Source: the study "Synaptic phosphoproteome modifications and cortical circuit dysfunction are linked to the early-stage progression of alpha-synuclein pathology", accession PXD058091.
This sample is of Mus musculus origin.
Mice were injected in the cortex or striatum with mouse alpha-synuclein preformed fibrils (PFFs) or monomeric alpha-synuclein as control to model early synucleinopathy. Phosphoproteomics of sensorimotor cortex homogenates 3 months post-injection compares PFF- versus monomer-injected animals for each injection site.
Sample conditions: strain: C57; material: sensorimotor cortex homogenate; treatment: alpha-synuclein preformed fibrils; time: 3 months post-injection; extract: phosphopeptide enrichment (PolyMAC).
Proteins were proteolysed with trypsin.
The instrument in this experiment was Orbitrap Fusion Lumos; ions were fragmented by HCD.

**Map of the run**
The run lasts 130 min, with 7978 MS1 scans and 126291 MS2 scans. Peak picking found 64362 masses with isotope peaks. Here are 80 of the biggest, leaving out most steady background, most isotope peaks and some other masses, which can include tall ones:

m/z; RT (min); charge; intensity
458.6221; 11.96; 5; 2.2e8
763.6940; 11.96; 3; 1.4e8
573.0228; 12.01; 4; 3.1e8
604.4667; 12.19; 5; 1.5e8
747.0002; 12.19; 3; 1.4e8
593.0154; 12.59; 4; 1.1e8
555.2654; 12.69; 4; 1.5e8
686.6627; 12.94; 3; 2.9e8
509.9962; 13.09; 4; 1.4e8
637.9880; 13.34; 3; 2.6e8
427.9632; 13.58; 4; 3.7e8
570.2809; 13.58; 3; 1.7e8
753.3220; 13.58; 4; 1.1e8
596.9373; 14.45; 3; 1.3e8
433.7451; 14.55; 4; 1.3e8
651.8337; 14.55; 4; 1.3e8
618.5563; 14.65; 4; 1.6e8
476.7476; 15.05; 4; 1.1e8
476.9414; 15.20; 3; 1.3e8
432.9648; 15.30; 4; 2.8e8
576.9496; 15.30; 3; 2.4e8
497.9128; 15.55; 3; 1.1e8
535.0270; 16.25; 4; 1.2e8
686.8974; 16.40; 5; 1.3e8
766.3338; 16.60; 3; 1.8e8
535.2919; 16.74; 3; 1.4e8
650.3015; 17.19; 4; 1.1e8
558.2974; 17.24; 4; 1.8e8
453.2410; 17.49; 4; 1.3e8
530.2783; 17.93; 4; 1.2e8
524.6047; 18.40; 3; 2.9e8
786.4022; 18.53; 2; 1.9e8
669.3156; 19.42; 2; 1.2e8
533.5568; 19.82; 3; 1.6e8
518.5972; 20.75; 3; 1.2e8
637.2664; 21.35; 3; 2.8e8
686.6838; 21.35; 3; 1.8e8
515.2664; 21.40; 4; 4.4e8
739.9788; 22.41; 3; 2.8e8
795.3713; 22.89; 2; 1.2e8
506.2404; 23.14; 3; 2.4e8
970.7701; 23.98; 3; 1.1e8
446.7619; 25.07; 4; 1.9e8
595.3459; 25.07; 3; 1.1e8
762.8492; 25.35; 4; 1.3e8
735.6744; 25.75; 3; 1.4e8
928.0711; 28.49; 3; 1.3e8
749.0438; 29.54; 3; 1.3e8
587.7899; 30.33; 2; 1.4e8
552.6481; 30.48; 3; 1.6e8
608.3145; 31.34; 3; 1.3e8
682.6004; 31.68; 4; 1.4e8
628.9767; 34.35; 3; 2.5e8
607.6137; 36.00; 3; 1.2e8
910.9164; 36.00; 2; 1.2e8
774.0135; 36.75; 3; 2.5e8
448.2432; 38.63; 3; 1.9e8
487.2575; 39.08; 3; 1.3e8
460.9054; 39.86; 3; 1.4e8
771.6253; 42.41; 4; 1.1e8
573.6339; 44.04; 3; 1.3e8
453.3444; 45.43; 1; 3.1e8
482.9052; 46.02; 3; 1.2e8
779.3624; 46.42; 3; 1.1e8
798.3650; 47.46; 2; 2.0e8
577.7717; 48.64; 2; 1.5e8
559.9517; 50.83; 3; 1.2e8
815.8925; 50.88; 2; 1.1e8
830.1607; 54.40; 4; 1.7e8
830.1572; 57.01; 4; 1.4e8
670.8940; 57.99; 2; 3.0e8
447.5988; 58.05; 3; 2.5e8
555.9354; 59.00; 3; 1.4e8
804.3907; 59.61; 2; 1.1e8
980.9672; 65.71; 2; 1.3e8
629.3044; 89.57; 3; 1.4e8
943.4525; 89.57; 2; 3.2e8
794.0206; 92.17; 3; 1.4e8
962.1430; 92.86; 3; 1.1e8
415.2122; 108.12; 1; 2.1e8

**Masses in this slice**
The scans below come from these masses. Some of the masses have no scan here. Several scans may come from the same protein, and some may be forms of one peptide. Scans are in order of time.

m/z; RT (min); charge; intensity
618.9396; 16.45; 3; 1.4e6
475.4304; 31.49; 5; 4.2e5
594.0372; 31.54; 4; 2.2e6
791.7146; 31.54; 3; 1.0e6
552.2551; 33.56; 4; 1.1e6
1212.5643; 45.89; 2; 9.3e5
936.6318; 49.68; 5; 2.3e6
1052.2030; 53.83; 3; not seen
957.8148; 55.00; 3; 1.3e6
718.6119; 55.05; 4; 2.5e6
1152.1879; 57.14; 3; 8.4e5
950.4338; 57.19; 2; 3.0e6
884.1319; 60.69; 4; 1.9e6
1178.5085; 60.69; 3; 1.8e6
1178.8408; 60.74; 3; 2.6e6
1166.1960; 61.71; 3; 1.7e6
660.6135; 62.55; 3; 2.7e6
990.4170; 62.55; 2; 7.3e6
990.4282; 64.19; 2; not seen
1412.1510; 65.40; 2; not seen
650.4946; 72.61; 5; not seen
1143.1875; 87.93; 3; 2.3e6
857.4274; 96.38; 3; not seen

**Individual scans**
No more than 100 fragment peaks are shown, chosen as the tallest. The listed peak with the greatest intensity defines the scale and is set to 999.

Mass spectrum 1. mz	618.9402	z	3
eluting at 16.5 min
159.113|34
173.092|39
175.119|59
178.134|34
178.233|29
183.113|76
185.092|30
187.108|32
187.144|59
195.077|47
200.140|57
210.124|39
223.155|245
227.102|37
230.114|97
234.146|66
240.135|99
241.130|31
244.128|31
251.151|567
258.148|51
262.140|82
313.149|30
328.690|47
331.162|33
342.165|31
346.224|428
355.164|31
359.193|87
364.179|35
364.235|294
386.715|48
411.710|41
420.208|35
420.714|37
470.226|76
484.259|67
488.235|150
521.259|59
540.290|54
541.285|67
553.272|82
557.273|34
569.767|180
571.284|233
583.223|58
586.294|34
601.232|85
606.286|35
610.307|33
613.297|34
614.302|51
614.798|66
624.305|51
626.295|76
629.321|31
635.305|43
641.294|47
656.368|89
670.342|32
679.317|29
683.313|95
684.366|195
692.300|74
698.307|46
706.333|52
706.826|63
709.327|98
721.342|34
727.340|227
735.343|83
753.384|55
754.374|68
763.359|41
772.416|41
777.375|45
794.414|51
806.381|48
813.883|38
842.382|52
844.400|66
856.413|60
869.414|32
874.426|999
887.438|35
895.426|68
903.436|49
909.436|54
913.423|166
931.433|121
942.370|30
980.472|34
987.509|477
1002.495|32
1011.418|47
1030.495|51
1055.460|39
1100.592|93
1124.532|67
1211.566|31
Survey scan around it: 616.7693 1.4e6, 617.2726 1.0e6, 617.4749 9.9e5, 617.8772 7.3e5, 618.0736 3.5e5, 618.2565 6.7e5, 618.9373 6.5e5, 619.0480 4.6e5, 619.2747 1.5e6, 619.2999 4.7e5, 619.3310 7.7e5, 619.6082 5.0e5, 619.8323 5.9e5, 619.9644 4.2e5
Labelled peaks: 557.273 [y5] | 1011.418 [y9] | 484.259 [b4] | 571.284 [b5 +S] | 684.366 [b6 +I] | 844.400 [b7 +C(+57.02)] | 931.433 [b8 +S] | 1030.495 [b9 +V] | 258.148 [y2-H2O] | 626.295 [y6-H3PO4] | 727.340 [y7-H3PO4] | 241.130 [b2-NH3] | 553.272 [b5-H2O] | 913.423 [b8-H2O] | 903.436 [a8]
Ranked matches:
1) TRPESIC(+57.02)SVTS(+79.97)SGHEK: more likely than not, 75%
2) TRPESIC(+57.02)SVT(+79.97)SSGHEK: less likely, 15%
3) TRPESIC(+57.02)SVTSS(+79.97)GHEK: less likely, 10%
The site of the modification is ambiguous.
Likely co-fragmented peptide: HLIPAANTGESK, charge 2, m/z 619.33; its peaks: 234.146 [y2] | 251.151 [b2] | 364.235 [b3] | 420.208 [y4] | 521.259 [y5] | 635.305 [y6] | 706.333 [y7] | 777.375 [y8] | 874.426 [y9] | 987.509 [y10] | 1100.592 [y11]

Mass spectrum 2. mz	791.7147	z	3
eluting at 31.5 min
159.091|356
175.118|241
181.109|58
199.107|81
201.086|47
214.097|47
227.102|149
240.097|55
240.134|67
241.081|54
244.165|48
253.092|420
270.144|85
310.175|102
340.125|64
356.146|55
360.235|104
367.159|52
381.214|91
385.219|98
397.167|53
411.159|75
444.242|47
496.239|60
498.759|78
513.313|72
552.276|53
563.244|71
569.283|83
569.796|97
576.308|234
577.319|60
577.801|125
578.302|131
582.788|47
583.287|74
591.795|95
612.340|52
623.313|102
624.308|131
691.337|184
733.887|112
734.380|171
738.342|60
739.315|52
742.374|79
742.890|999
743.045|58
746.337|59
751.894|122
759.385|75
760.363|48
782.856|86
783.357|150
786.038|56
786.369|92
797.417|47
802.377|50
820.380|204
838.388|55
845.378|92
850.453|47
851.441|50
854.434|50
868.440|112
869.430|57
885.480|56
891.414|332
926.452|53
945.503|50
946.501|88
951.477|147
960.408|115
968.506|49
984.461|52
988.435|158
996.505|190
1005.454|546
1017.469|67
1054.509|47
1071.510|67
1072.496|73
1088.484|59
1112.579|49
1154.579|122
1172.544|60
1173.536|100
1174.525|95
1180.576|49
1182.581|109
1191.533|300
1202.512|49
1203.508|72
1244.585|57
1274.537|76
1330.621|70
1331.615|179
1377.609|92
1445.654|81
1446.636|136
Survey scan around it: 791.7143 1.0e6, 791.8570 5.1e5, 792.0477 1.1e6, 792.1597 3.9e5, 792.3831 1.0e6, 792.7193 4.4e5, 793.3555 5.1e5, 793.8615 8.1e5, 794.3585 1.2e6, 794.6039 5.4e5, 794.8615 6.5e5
Labelled peaks: 175.118 [y1 +R] | 360.235 [y3 +GK] | 576.308 [y5 +SE] | 691.337 [y6 +D] | 820.380 [y7 +E] | 891.414 [y8 +A] | 1005.454 [y9 +N] | 1191.533 [y10 +W] | 1377.609 [y11 +W] | 385.219 [b3 +IRD] | 513.313 [b4 +K] | 868.440 [b7 +PEE] | 996.505 [b8 +Q] | 498.759 [b8²⁺] | 1182.581 [b9 +W] | 591.795 [b9²⁺] | 802.377 [y7-H2O] | 988.435 [y9-NH3] | 1173.536 [y10-H2O] | 1174.525 [y10-NH3] | 582.788 [b9-H2O²⁺] | 583.287 [b9-NH3²⁺] | 786.038 [precursor-NH3³⁺] | 356.146 [int PEE] | 159.091 [immonium W] | 786.369 [precursor-NH3³⁺ 13C]
Ranked matches:
1) IRDKPEEQWWNAEDSEGKR: almost certain, 99%

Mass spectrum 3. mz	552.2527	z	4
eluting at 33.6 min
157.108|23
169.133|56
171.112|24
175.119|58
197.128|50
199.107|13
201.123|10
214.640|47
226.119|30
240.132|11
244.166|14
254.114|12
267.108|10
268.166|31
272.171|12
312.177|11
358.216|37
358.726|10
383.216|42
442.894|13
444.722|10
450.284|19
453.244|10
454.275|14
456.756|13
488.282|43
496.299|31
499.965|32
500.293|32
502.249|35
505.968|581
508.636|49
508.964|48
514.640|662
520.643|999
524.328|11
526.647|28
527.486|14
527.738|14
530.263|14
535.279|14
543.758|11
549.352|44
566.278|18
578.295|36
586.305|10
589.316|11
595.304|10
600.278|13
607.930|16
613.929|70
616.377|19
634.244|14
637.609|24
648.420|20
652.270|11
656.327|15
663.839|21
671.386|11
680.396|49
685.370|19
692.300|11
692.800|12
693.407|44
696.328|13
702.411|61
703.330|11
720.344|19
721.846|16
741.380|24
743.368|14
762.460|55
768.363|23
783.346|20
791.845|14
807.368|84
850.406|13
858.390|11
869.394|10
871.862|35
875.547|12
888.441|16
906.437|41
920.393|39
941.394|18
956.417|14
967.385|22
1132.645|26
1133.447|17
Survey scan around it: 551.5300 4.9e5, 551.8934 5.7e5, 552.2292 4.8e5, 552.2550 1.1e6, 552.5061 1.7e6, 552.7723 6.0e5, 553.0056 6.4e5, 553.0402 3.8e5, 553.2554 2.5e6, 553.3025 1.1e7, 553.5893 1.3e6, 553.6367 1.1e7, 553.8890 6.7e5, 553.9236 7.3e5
Labelled peaks: 175.119 [y1 +R] | 312.177 [y2 +H] | 383.216 [y3 +A] | 496.299 [y4 +L] | 656.327 [y5 +C(+57.02)] | 743.368 [y6 +S] | 858.390 [y7 +D] | 1133.447 [y9 +DC(+57.02)] | 692.300 [y11²⁺ +HL] | 791.845 [y13²⁺ +AQ] | 871.862 [y14²⁺ +C(+57.02)] | 920.393 [y15²⁺ +P] | 613.929 [y15³⁺] | 637.609 [y16³⁺ +A] | 527.486 [y18⁴⁺ +PV] | 197.128 [b2 +VP] | 157.108 [y1-H2O] | 169.133 [a2] | 527.738 [y18⁴⁺ 13C] | 692.800 [y11²⁺ 13C]
Ranked matches:
1) VPVAPC(+57.02)AQHLDC(+57.02)DSC(+57.02)LAHR: highly likely, 90%

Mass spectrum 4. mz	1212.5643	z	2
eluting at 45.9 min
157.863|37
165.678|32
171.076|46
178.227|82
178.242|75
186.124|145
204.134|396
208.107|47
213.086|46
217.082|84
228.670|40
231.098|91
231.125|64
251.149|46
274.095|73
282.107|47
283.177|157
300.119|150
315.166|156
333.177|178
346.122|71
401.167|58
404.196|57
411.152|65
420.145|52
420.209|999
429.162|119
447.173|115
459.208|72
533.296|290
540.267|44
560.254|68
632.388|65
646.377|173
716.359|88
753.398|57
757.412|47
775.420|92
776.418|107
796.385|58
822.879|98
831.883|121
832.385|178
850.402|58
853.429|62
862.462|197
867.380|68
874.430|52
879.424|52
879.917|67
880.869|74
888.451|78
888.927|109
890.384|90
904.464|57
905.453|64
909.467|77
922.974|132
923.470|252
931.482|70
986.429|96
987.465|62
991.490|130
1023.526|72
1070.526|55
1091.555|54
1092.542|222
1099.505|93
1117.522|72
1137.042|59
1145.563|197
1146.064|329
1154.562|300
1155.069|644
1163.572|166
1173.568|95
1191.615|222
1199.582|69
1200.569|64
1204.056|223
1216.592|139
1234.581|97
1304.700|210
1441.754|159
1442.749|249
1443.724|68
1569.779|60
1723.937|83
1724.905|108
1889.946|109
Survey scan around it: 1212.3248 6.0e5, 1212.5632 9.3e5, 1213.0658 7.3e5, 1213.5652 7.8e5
Labelled peaks: 204.134 [y2 +GK] | 333.177 [y3 +E] | 420.209 [y4 +S] | 533.296 [y5 +I] | 646.377 [y6 +L] | 775.420 [y7 +E] | 904.464 [y8 +E] | 991.490 [y9 +S] | 1092.542 [y10 +T] | 1191.615 [y11 +V] | 1304.700 [y12 +L] | 1441.754 [y13 +H] | 1723.937 [y16 +PGK] | 862.462 [y16²⁺] | 217.082 [b2 +ES] | 447.173 [b4 +TE] | 186.124 [y2-H2O] | 315.166 [y3-H2O] | 757.412 [y7-H2O] | 776.418 [y14-H2O²⁺] | 300.119 [b3-H2O] | 429.162 [b4-H2O] | 880.869 [b16-H2O²⁺] | 1163.572 [precursor-H3PO4²⁺] | 1204.056 [precursor-NH3²⁺] | 213.086 [int TE-H2O] | 231.098 [int TE] | 251.149 [int HL] | 283.177 [int PGK] | 346.122 [int SEE] | 459.208 [int SEEL] | 632.388 [int PGKHLV] | 1442.749 [y13 13C]
Ranked matches:
1) ESTESS(+79.97)PGKHLVTSEELISEGK: more likely than not, 80%
2) ESTES(+79.97)SPGKHLVTSEELISEGK: less likely, 20%
The site of the modification is ambiguous.

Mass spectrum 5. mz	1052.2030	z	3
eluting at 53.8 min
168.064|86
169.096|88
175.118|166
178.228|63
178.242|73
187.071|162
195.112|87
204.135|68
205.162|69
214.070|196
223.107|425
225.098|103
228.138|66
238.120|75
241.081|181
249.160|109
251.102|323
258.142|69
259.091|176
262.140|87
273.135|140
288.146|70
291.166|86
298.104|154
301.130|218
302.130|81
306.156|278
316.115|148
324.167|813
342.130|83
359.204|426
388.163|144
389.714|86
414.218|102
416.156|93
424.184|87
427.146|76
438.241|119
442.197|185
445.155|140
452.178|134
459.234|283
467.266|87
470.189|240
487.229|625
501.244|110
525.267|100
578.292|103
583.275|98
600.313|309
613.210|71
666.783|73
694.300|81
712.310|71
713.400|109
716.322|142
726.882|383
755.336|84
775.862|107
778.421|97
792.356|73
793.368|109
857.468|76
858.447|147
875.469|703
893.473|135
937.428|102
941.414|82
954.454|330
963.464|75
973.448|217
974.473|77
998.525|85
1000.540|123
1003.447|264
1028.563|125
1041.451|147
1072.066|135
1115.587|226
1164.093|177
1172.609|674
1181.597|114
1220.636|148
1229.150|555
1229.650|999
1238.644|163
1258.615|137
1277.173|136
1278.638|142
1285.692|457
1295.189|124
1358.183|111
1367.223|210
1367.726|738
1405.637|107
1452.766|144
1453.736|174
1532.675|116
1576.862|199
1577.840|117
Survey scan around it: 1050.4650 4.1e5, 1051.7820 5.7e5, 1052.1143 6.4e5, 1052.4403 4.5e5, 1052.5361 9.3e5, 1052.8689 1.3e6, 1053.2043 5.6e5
Labelled peaks: 175.118 [y1 +R] | 359.204 [y3 +PS] | 973.448 [y9] | 775.862 [y15²⁺] | 324.167 [b3 +VSH] | 487.229 [b4 +Y] | 600.313 [b5 +I] | 713.400 [b6 +I] | 414.218 [b7²⁺ +N] | 578.292 [b11²⁺] | 778.421 [y8-H3PO4] | 389.714 [y8-H3PO4²⁺] | 875.469 [y9-H3PO4] | 438.241 [y9-H3PO4²⁺] | 1452.766 [y15-H3PO4] | 726.882 [y15-H3PO4²⁺] | 1028.563 [y21-H3PO4²⁺] | 1072.066 [y22-H3PO4²⁺] | 1115.587 [y23-H3PO4²⁺] | 1172.609 [y24-H3PO4²⁺] | 1229.150 [y25-H3PO4²⁺] | 1285.692 [y26-H3PO4²⁺] | 1367.223 [y27-H3PO4²⁺] | 169.096 [b2-H2O] | 306.156 [b3-H2O] | 459.234 [a4] | 388.163 [int SHY] | 501.244 [int SHYI] | 1229.650 [y25-H3PO4²⁺ 13C]
Ranked matches:
1) VSHYIINSSGPRPPVPPSPAQPPPGVS(+79.97)PSR: highly likely, 90%

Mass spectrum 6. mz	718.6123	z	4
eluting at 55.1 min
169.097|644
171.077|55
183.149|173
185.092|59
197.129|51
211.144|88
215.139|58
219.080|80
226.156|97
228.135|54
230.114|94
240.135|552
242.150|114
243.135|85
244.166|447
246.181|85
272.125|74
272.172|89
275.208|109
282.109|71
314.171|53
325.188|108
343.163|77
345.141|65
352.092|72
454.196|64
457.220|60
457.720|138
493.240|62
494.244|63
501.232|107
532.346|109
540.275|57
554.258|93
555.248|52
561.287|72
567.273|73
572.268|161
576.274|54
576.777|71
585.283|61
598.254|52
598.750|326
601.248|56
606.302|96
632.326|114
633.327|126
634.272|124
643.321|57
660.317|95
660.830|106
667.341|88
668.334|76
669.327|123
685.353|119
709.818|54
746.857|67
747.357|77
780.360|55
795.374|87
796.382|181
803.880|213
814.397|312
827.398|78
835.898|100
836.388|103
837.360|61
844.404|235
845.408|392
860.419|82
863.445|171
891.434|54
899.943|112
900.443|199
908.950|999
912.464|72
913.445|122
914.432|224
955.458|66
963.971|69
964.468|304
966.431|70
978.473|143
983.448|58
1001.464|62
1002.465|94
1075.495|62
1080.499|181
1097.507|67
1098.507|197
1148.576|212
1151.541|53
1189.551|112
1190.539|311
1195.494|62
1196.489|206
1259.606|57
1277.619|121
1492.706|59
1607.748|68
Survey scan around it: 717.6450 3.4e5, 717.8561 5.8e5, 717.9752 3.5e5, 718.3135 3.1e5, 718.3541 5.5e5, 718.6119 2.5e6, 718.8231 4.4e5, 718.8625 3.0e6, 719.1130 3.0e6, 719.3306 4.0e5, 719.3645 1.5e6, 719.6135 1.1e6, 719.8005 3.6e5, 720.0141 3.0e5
Labelled peaks: 275.208 [y2 +KK] | 532.346 [y4 +KE] | 863.445 [y7 +SED] | 978.473 [y8 +D] | 1148.576 [y10 +GL] | 1277.619 [y11 +E] | 1492.706 [y13 +SQ] | 746.857 [y13²⁺] | 803.880 [y14²⁺ +N] | 860.419 [y15²⁺ +L] | 908.950 [y16²⁺ +P] | 606.302 [y16³⁺] | 230.114 [b2 +TQ] | 345.141 [b3 +D] | 501.232 [b5 +GV] | 572.268 [b6 +A] | 685.353 [b7 +L] | 814.397 [b8 +E] | 1259.606 [y11-H2O] | 795.374 [y14-NH3²⁺] | 899.943 [y16-H2O²⁺] | 900.443 [y16-NH3²⁺] | 963.971 [y17-H2O²⁺] | 964.468 [y17-NH3²⁺] | 554.258 [b6-H2O] | 555.248 [b6-NH3] | 667.341 [b7-H2O] | 668.334 [b7-NH3] | 796.382 [b8-H2O] | 228.135 [int GVA] | 272.125 [int DGV] | 314.171 [int ALE] | 325.188 [int PLN] | 343.163 [int DGVA] | 540.275 [int PLNSQ] | 747.357 [y13²⁺ 13C]
Ranked matches:
1) TQDGVALEIQPLNSQEGLDSEDKEKK: almost certain, 99%

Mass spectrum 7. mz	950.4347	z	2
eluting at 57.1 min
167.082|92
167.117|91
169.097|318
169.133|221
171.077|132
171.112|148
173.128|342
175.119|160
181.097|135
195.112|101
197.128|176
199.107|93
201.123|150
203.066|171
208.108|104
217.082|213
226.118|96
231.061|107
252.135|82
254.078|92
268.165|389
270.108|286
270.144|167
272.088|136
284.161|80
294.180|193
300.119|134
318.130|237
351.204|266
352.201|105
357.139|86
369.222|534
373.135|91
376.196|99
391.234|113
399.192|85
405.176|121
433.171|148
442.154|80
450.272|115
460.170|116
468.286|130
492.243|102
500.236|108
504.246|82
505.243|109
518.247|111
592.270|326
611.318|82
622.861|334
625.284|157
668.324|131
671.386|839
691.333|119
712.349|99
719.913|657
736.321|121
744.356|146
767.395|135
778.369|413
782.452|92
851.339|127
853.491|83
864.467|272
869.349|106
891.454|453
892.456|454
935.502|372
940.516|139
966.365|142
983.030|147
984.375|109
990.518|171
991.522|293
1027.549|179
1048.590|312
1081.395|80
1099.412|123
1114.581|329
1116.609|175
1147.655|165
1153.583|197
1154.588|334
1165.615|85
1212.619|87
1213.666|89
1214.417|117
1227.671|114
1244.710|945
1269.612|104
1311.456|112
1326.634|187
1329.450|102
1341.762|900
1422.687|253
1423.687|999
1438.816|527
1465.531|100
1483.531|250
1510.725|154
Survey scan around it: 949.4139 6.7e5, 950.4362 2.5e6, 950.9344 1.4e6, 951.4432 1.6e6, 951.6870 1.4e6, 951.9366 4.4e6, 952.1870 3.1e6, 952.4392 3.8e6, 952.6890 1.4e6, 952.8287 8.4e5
Labelled peaks: 175.119 [y1 +R] | 376.196 [y3 +NS] | 592.270 [y5 +SE] | 691.333 [y6 +V] | 778.369 [y7 +S] | 891.454 [y8 +L] | 990.518 [y9 +V] | 1153.583 [y10 +Y] | 1422.687 [y13 +PGD] | 203.066 [b2 +DS] | 272.088 [b3-H2O] | 373.135 [b4-H2O] | 460.170 [b5-H2O] | 892.456 [y8 13C]
Ranked matches:
1) DSSTSPGDYVLSVSENSR: highly likely, 90%

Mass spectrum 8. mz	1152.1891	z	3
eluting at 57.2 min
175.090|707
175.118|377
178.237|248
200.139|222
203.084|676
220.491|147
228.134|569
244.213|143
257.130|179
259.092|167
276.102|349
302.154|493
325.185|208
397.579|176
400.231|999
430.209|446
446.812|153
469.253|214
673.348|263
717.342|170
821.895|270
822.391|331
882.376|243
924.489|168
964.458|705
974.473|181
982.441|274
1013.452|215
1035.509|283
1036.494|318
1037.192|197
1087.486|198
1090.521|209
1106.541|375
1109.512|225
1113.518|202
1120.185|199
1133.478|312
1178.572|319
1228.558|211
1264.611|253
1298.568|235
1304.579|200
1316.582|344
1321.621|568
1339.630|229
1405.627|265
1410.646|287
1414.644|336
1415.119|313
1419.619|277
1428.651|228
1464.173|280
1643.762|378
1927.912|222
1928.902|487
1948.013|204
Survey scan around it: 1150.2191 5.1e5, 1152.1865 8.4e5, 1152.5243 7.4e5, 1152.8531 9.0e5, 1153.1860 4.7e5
Labelled peaks: 175.118 [y1 +R] | 400.231 [y3 +PQ] | 1133.478 [y9] | 1419.619 [y13] | 1013.452 [y19²⁺] | 1113.518 [y21²⁺ +SI] | 203.084 [b2 +AM] | 302.154 [b3 +V] | 430.209 [b4 +Q] | 1228.558 [b11] | 1428.651 [b13 +SI] | 469.253 [y4-H3PO4] | 673.348 [y6-H3PO4] | 964.458 [y8-H3PO4] | 1035.509 [y9-H3PO4] | 1106.541 [y10-H3PO4] | 1264.611 [y12-H3PO4] | 1321.621 [y13-H3PO4] | 821.895 [y16-H3PO4²⁺] | 1927.912 [y19-H3PO4] | 1298.568 [b12-NH3] | 1410.646 [b13-H2O] | 175.090 [a2] | 200.139 [int VQ-CO] | 228.134 [int VQ] | 822.391 [y16-H3PO4²⁺ 13C] | 1928.902 [y19-H3PO4 13C]
Ranked matches:
1) AMVQVSDQTMHSIPTSPSHGSAAAYQGFS(+79.97)PQR selected as M+1: highly likely, 90%

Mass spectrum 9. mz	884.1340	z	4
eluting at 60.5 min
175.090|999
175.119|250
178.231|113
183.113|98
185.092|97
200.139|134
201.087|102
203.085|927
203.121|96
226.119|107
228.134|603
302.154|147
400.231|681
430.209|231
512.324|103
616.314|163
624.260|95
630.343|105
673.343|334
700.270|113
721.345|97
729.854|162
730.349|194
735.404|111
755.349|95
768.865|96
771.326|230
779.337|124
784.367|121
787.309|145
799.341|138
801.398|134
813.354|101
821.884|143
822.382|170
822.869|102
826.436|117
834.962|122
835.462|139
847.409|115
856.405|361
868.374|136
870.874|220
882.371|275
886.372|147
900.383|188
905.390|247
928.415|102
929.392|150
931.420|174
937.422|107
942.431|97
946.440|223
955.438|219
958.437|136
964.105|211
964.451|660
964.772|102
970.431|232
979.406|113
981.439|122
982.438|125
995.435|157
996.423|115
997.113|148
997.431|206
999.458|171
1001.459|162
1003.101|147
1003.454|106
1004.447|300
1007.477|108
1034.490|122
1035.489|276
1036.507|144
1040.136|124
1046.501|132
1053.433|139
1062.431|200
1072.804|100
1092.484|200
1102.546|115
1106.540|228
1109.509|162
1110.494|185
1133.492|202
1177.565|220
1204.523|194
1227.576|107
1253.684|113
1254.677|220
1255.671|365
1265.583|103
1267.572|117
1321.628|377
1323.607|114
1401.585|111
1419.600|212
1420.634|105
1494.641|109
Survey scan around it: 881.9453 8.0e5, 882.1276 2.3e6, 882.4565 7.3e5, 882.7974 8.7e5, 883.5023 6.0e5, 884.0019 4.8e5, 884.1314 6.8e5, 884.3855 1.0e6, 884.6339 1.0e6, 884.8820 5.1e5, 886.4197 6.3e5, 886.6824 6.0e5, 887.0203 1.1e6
Labelled peaks: 175.119 [y1 +R] | 400.231 [y3 +PQ] | 771.326 [y6 +GFS(+79.97)] | 1062.431 [y8 +YQ] | 1133.492 [y9 +A] | 1204.523 [y10 +A] | 1419.600 [y13 +GSA] | 870.874 [y16²⁺ +PSH] | 1053.433 [y19²⁺ +PTS(+79.97)] | 203.085 [b2 +AM] | 302.154 [b3 +V] | 430.209 [b4 +Q] | 616.314 [b6 +VS] | 673.343 [y6-H3PO4] | 801.398 [y7-H3PO4] | 964.451 [y8-H3PO4] | 1035.489 [y9-H3PO4] | 1106.540 [y10-H3PO4] | 1177.565 [y11-H3PO4] | 1321.628 [y13-H3PO4] | 1401.585 [y13-H2O] | 729.854 [y14-H3PO4²⁺] | 813.354 [y15-H2O²⁺] | 821.884 [y16-H3PO4²⁺] | 905.390 [y17-H3PO4²⁺] | 1004.447 [y19-H3PO4²⁺] | 942.431 [b9-H2O] | 175.090 [a2] | 185.092 [int PS] | 200.139 [int VQ-CO] | 226.119 [int PQ] | 228.134 [int VQ] | 822.382 [y16-H3PO4²⁺ 13C]
Ranked matches:
1) AMVQVSDQTMHSIPTS(+79.97)PSHGSAAAYQGFS(+79.97)PQR: almost certain, 98%

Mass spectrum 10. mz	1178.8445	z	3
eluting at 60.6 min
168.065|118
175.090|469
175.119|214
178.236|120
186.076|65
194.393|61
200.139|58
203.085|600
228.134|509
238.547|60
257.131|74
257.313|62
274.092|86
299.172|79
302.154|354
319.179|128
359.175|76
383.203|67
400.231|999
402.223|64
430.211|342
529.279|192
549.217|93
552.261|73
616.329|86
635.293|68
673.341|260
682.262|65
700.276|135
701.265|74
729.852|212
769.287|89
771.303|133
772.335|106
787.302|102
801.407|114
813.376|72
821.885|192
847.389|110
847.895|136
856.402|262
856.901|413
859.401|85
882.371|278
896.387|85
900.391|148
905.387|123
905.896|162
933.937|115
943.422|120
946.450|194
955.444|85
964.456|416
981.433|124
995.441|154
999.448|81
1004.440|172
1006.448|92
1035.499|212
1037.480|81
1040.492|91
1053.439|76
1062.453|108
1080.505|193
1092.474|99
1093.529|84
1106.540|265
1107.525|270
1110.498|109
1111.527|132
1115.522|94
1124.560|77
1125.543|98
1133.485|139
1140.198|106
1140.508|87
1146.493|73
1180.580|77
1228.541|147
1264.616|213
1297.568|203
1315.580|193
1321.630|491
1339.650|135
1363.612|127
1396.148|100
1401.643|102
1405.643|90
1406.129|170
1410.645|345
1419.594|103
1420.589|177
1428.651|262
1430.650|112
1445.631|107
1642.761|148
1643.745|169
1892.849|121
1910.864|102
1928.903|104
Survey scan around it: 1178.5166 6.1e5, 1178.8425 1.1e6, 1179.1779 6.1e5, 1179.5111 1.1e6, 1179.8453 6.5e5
Labelled peaks: 175.119 [y1 +R] | 400.231 [y3 +PQ] | 1062.453 [y8] | 1133.485 [y9 +A] | 1419.594 [y13] | 1053.439 [y19²⁺] | 203.085 [b2 +AM] | 302.154 [b3 +V] | 430.211 [b4 +Q] | 529.279 [b5 +V] | 859.401 [b8 +SDQ] | 1228.541 [b11 +TMH] | 1315.580 [b12 +S] | 1428.651 [b13 +I] | 383.203 [y3-NH3] | 549.217 [y4-H2O] | 616.329 [y5-H3PO4] | 673.341 [y6-H3PO4] | 801.407 [y7-H3PO4] | 964.456 [y8-H3PO4] | 1035.499 [y9-H3PO4] | 1106.540 [y10-H3PO4] | 1264.616 [y12-H3PO4] | 1321.630 [y13-H3PO4] | 729.852 [y14-H3PO4²⁺] | 1642.761 [y16-H3PO4] | 821.885 [y16-H3PO4²⁺] | 905.387 [y17-H3PO4²⁺] | 1004.440 [y19-H3PO4²⁺] | 943.422 [b9-NH3] | 1297.568 [b12-H2O] | 1410.645 [b13-H2O] | 1037.480 [b20-H3PO4²⁺] | 175.090 [a2] | 200.139 [int VQ-CO] | 228.134 [int VQ] | 359.175 [int MVQ] | 905.896 [y17-H3PO4²⁺ 13C] | 1420.589 [y13 13C]
Ranked matches:
1) AMVQVSDQTMHSIPTS(+79.97)PSHGSAAAYQGFS(+79.97)PQR selected as M+1: highly likely, 95%

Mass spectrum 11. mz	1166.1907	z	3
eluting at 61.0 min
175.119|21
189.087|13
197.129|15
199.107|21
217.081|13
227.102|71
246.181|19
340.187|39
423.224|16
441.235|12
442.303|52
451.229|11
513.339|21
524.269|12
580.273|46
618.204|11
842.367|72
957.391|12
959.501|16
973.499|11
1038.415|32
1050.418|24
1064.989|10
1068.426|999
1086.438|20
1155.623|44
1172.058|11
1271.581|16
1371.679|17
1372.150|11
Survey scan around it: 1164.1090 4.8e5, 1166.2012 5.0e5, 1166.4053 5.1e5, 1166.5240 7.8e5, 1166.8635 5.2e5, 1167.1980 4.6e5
Labelled peaks: 246.181 [y2 +VK] | 442.303 [y4 +PV] | 513.339 [y5 +A] | 959.501 [y9] | 1155.623 [y11 +PV] | 217.081 [b2 +SE] | 189.087 [a2]
Ranked matches:
1) SEPELTTVAEVDES(+79.97)N(+0.98)GEEKSEPVSETEAPVVK: more likely than not, 80%

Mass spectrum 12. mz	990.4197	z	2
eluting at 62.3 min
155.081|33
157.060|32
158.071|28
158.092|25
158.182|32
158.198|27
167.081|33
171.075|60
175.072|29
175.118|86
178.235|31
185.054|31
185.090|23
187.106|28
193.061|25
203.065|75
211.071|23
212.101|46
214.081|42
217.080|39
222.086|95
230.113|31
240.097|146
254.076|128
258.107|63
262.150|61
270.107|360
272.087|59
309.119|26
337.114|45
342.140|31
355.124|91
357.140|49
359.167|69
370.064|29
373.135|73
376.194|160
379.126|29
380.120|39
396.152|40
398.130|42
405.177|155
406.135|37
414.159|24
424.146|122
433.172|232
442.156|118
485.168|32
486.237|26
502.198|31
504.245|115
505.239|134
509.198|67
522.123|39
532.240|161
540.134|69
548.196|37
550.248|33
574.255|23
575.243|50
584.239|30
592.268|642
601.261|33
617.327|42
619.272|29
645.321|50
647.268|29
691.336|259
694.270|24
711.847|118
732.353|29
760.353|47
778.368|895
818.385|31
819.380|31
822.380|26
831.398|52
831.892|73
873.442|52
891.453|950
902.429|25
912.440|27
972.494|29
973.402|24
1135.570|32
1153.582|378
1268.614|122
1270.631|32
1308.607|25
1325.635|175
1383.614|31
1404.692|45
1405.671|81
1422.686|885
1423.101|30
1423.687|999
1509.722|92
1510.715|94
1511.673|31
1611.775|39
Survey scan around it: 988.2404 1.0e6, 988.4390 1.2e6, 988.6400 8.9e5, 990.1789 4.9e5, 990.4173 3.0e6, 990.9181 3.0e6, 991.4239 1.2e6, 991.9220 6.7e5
Against scan 7, this peptide measures about 79.97 Da heavier. Shared peaks include that scan's y1, y3, y5, y6, y7, y8, y10 and y13.
Labelled peaks: 175.118 [y1 +R] | 262.150 [y2 +S] | 376.194 [y3 +N] | 505.239 [y4 +E] | 592.268 [y5 +S] | 691.336 [y6 +V] | 778.368 [y7 +S] | 891.453 [y8 +L] | 1153.582 [y10 +YV] | 1268.614 [y11 +D] | 1325.635 [y12 +G] | 1422.686 [y13 +P] | 711.847 [y13²⁺] | 1509.722 [y14 +S] | 203.065 [b2 +DS] | 370.064 [b3 +S(+79.97)] | 158.092 [y1-NH3] | 359.167 [y3-NH3] | 574.255 [y5-H2O] | 575.243 [y5-NH3] | 760.353 [y7-H2O] | 873.442 [y8-H2O] | 1135.570 [y10-H2O] | 1308.607 [y12-NH3] | 1405.671 [y13-NH3] | 185.054 [b2-H2O] | 272.087 [b3-H3PO4] | 373.135 [b4-H3PO4] | 540.134 [b5-H2O] | 175.072 [a2] | 155.081 [int PG] | 167.081 [int SP-H2O] | 185.090 [int SP] | 187.106 [int SV] | 217.080 [int SE] | 270.107 [int PGD] | 357.140 [int SPGD] | 433.172 [int PGDY] | 532.240 [int PGDYV] | 645.321 [int PGDYVL] | 1423.687 [y13 13C] | 1510.715 [y14 13C]
Ranked matches:
1) DSS(+79.97)TSPGDYVLSVSENSR: highly likely, 90%
2) DS(+79.97)STSPGDYVLSVSENSR: less likely, 5%
The site of the modification is ambiguous.

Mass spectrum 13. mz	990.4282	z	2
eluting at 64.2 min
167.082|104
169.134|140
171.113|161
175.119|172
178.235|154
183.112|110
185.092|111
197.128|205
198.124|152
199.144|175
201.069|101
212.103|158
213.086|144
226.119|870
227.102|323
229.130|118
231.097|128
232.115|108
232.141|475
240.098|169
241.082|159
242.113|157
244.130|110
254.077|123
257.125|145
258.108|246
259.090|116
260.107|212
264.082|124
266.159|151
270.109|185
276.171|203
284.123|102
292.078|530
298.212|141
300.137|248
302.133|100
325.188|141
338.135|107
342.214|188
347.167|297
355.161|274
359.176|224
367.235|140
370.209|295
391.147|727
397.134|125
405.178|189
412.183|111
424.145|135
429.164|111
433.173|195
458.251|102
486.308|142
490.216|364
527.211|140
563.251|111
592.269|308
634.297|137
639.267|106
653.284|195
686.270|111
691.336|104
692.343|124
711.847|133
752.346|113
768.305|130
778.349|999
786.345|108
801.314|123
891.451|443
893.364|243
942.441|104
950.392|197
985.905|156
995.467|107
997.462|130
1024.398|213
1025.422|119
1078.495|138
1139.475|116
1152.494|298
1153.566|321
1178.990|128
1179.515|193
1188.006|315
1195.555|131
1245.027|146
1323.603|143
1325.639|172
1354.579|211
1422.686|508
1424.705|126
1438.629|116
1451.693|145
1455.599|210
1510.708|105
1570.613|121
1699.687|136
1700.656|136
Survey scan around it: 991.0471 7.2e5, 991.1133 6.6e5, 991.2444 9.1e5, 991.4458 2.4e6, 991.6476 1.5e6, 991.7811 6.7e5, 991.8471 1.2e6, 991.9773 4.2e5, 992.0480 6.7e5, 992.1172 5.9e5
Same precursor as scan 12, but 2 min later. A modification may sit on another residue here, which would move the fragments between the two sites. Recurring here: scan 12's y1, y5, y6, y8, y12, y13 and y13²⁺.
Labelled peaks: 175.119 [y1 +R] | 592.269 [y5] | 691.336 [y6 +V] | 891.451 [y8 +LS] | 1325.639 [y12] | 1422.686 [y13 +P] | 711.847 [y13²⁺] | 391.147 [b4] | 786.345 [y14-H2O²⁺] | 1700.656 [b16-H2O]
Ranked matches:
1) DSSTS(+79.97)PGDYVLSVSENSR: more likely than not, 70%

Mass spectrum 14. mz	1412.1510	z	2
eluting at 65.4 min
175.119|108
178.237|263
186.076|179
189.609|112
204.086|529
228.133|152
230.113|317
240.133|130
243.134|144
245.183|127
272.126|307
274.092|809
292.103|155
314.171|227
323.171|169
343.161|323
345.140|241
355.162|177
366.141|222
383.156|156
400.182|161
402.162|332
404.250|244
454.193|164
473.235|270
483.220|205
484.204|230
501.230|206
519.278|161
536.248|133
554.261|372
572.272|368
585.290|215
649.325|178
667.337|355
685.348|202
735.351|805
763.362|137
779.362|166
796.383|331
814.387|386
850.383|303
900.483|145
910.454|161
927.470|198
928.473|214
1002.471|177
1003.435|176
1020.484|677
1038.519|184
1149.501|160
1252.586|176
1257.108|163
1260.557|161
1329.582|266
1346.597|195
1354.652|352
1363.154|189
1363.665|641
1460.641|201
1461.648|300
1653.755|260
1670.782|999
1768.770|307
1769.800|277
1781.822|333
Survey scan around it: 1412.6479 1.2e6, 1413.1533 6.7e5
Against scan 6, the neutral mass is about 48.13 Da lighter. Shared peaks include that scan's b2, b3, b5, b6, b7 and b8.
Labelled peaks: 404.250 [y3 +KEK] | 519.278 [y4 +D] | 735.351 [y6 +SE] | 850.383 [y7 +D] | 1020.484 [y9 +GL] | 1768.770 [y15] | 230.113 [b2 +TQ] | 345.140 [b3 +D] | 402.162 [b4 +G] | 501.230 [b5 +V] | 572.272 [b6 +A] | 685.348 [b7 +L] | 814.387 [b8 +E] | 927.470 [b9 +I] | 1002.471 [y9-H2O] | 1260.557 [y11-NH3] | 1346.597 [y12-H3PO4] | 1460.641 [y13-H3PO4] | 1670.782 [y15-H3PO4] | 483.220 [b5-H2O] | 484.204 [b5-NH3] | 554.261 [b6-H2O] | 667.337 [b7-H2O] | 796.383 [b8-H2O] | 910.454 [b9-NH3] | 1038.519 [b10-NH3] | 473.235 [a5] | 1363.154 [precursor-H3PO4²⁺] | 228.133 [int LN] | 243.134 [int LE] | 272.126 [int DGV] | 314.171 [int ALE] | 343.161 [int DGVA] | 400.182 [int QDGV] | 928.473 [b9 13C] | 1461.648 [y13-H3PO4 13C]
Ranked matches:
1) TQDGVALEIQPLNS(+79.97)QEGLDSEDKEK: almost certain, 99%

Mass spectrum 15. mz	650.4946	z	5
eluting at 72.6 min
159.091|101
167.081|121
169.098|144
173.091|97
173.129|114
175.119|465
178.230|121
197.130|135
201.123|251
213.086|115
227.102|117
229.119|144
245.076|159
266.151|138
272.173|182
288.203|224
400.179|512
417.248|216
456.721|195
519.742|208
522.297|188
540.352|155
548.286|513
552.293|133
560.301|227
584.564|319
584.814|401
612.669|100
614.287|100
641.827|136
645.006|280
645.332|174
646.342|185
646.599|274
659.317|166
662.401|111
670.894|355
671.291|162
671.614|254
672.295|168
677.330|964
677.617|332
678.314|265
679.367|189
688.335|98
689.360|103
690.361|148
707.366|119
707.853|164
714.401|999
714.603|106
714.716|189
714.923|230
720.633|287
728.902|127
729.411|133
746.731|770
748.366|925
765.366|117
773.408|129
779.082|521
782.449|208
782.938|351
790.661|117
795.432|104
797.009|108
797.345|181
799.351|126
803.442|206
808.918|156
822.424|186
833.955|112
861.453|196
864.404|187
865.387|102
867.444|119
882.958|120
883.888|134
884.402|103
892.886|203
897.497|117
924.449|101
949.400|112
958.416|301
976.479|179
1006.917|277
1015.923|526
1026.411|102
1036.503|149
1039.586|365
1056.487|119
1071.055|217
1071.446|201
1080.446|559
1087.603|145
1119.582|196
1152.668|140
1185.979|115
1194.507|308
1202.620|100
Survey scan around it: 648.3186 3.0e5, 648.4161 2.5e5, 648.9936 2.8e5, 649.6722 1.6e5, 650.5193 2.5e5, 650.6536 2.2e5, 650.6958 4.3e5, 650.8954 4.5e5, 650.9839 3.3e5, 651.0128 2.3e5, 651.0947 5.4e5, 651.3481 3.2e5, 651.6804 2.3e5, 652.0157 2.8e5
Labelled peaks: 175.119 [y1 +R] | 288.203 [y2 +L] | 417.248 [y3 +E] | 548.286 [y4 +M] | 677.330 [y5 +E] | 748.366 [y6 +A] | 861.453 [y7 +L] | 976.479 [y8 +D] | 1026.411 [b10] | 892.886 [b17²⁺] | 958.416 [b18²⁺ +M] | 1015.923 [b19²⁺ +D] | 677.617 [b19³⁺] | 1080.446 [b20²⁺ +E] | 720.633 [b20³⁺] | 1194.507 [b22²⁺ +ID] | 659.317 [y5-H2O] | 883.888 [b17-H2O²⁺] | 949.400 [b18-H2O²⁺] | 1006.917 [b19-H2O²⁺] | 1071.446 [b20-H2O²⁺] | 1185.979 [b22-NH3²⁺] | 173.091 [a2]
Ranked matches:
1) EAGHGSDKEDISRDTEGMDEIDLAEMELR: highly likely, 90%
Likely co-fragmented peptide: DRDHFQLGSLSHLLNAK, charge 3, m/z 651.01; its peaks: 671.291 [b5] | 782.449 [y7] | 799.351 [b6] | 1039.586 [y10] | 1056.487 [b9] | 1152.668 [y11]

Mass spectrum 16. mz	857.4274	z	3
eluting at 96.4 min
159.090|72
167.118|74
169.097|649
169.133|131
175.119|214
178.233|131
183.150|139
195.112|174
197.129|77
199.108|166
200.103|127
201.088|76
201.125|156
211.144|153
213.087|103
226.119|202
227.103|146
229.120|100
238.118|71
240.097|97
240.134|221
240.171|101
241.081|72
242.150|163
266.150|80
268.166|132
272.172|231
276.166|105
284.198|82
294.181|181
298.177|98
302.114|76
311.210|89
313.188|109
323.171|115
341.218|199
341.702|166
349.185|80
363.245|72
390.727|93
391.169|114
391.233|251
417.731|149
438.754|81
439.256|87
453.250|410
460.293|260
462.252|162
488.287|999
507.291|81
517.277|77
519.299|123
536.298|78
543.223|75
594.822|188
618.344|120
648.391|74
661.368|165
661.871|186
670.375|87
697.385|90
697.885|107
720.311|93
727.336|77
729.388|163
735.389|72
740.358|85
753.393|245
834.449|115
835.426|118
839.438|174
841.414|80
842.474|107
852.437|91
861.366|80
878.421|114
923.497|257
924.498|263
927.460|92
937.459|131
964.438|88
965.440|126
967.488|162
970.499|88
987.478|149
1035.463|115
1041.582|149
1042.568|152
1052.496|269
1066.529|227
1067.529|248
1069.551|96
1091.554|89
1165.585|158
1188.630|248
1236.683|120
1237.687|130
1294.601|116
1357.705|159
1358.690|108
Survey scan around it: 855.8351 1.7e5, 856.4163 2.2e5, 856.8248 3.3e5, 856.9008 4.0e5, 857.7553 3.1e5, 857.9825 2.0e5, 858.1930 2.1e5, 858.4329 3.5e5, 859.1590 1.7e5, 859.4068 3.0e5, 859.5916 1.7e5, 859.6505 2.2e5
Labelled peaks: no assignments
Ranked matches: none found

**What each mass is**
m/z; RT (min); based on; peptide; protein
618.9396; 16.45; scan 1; TRPESIC(+57.02)SVTS(+79.97)SGHEK (site uncertain); Plekha5
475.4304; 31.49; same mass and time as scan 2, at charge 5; IRDKPEEQWWNAEDSEGKR; Crk
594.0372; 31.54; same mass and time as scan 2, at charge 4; IRDKPEEQWWNAEDSEGKR; Crk
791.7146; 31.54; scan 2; IRDKPEEQWWNAEDSEGKR; Crk
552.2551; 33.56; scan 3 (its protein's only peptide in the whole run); VPVAPC(+57.02)AQHLDC(+57.02)DSC(+57.02)LAHR; Plxnb1 (rests on one peptide)
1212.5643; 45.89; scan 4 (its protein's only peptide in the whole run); ESTESS(+79.97)PGKHLVTSEELISEGK (site uncertain); Nudt5 (rests on one peptide)
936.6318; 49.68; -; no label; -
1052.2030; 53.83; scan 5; VSHYIINSSGPRPPVPPSPAQPPPGVS(+79.97)PSR; Crk
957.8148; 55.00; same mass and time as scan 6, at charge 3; TQDGVALEIQPLNSQEGLDSEDKEKK; Atp2b4
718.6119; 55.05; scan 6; TQDGVALEIQPLNSQEGLDSEDKEKK; Atp2b4
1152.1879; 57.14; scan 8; AMVQVSDQTMHSIPTSPSHGSAAAYQGFS(+79.97)PQR selected as M+1; Plekha5
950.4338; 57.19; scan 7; DSSTSPGDYVLSVSENSR; Crk
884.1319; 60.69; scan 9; AMVQVSDQTMHSIPTS(+79.97)PSHGSAAAYQGFS(+79.97)PQR; Plekha5
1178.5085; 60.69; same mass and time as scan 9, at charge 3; AMVQVSDQTMHSIPTS(+79.97)PSHGSAAAYQGFS(+79.97)PQR; Plekha5
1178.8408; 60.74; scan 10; AMVQVSDQTMHSIPTS(+79.97)PSHGSAAAYQGFS(+79.97)PQR selected as M+1; Plekha5
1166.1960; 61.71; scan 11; SEPELTTVAEVDES(+79.97)N(+0.98)GEEKSEPVSETEAPVVK (uncertain); Plekha5, if the peptide is right
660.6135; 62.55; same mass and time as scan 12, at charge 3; DSS(+79.97)TSPGDYVLSVSENSR (site uncertain); Crk
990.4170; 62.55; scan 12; DSS(+79.97)TSPGDYVLSVSENSR (site uncertain); Crk
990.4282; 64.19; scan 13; DSSTS(+79.97)PGDYVLSVSENSR (uncertain); Crk, if the peptide is right
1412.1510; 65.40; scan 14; TQDGVALEIQPLNS(+79.97)QEGLDSEDKEK; Atp2b4
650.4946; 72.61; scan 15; EAGHGSDKEDISRDTEGMDEIDLAEMELR; Atp2b4
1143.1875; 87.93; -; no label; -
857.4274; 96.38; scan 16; no label; -

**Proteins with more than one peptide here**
- Scans 1, 8, 9 and 10: 2 peptides of Pleckstrin homology domain containing, family A member 5 (Plekha5, E9Q6H8). These scans cover residues 474-489 and 535-566 of its 1269 residues. Scan 11 may belong here too.
- Scans 2, 5, 7 and 12: 3 peptides of Adapter molecule crk (Crk, Q64010). These scans cover residues 39-86 and 161-179 of its 304 residues. Scan 13 may belong here too.
- Scans 6, 14 and 15: 3 peptides of Plasma membrane calcium-transporting ATPase 4 (Atp2b4, Q6Q477). These scans cover residues 316-341 and 1060-1088 of its 1205 residues.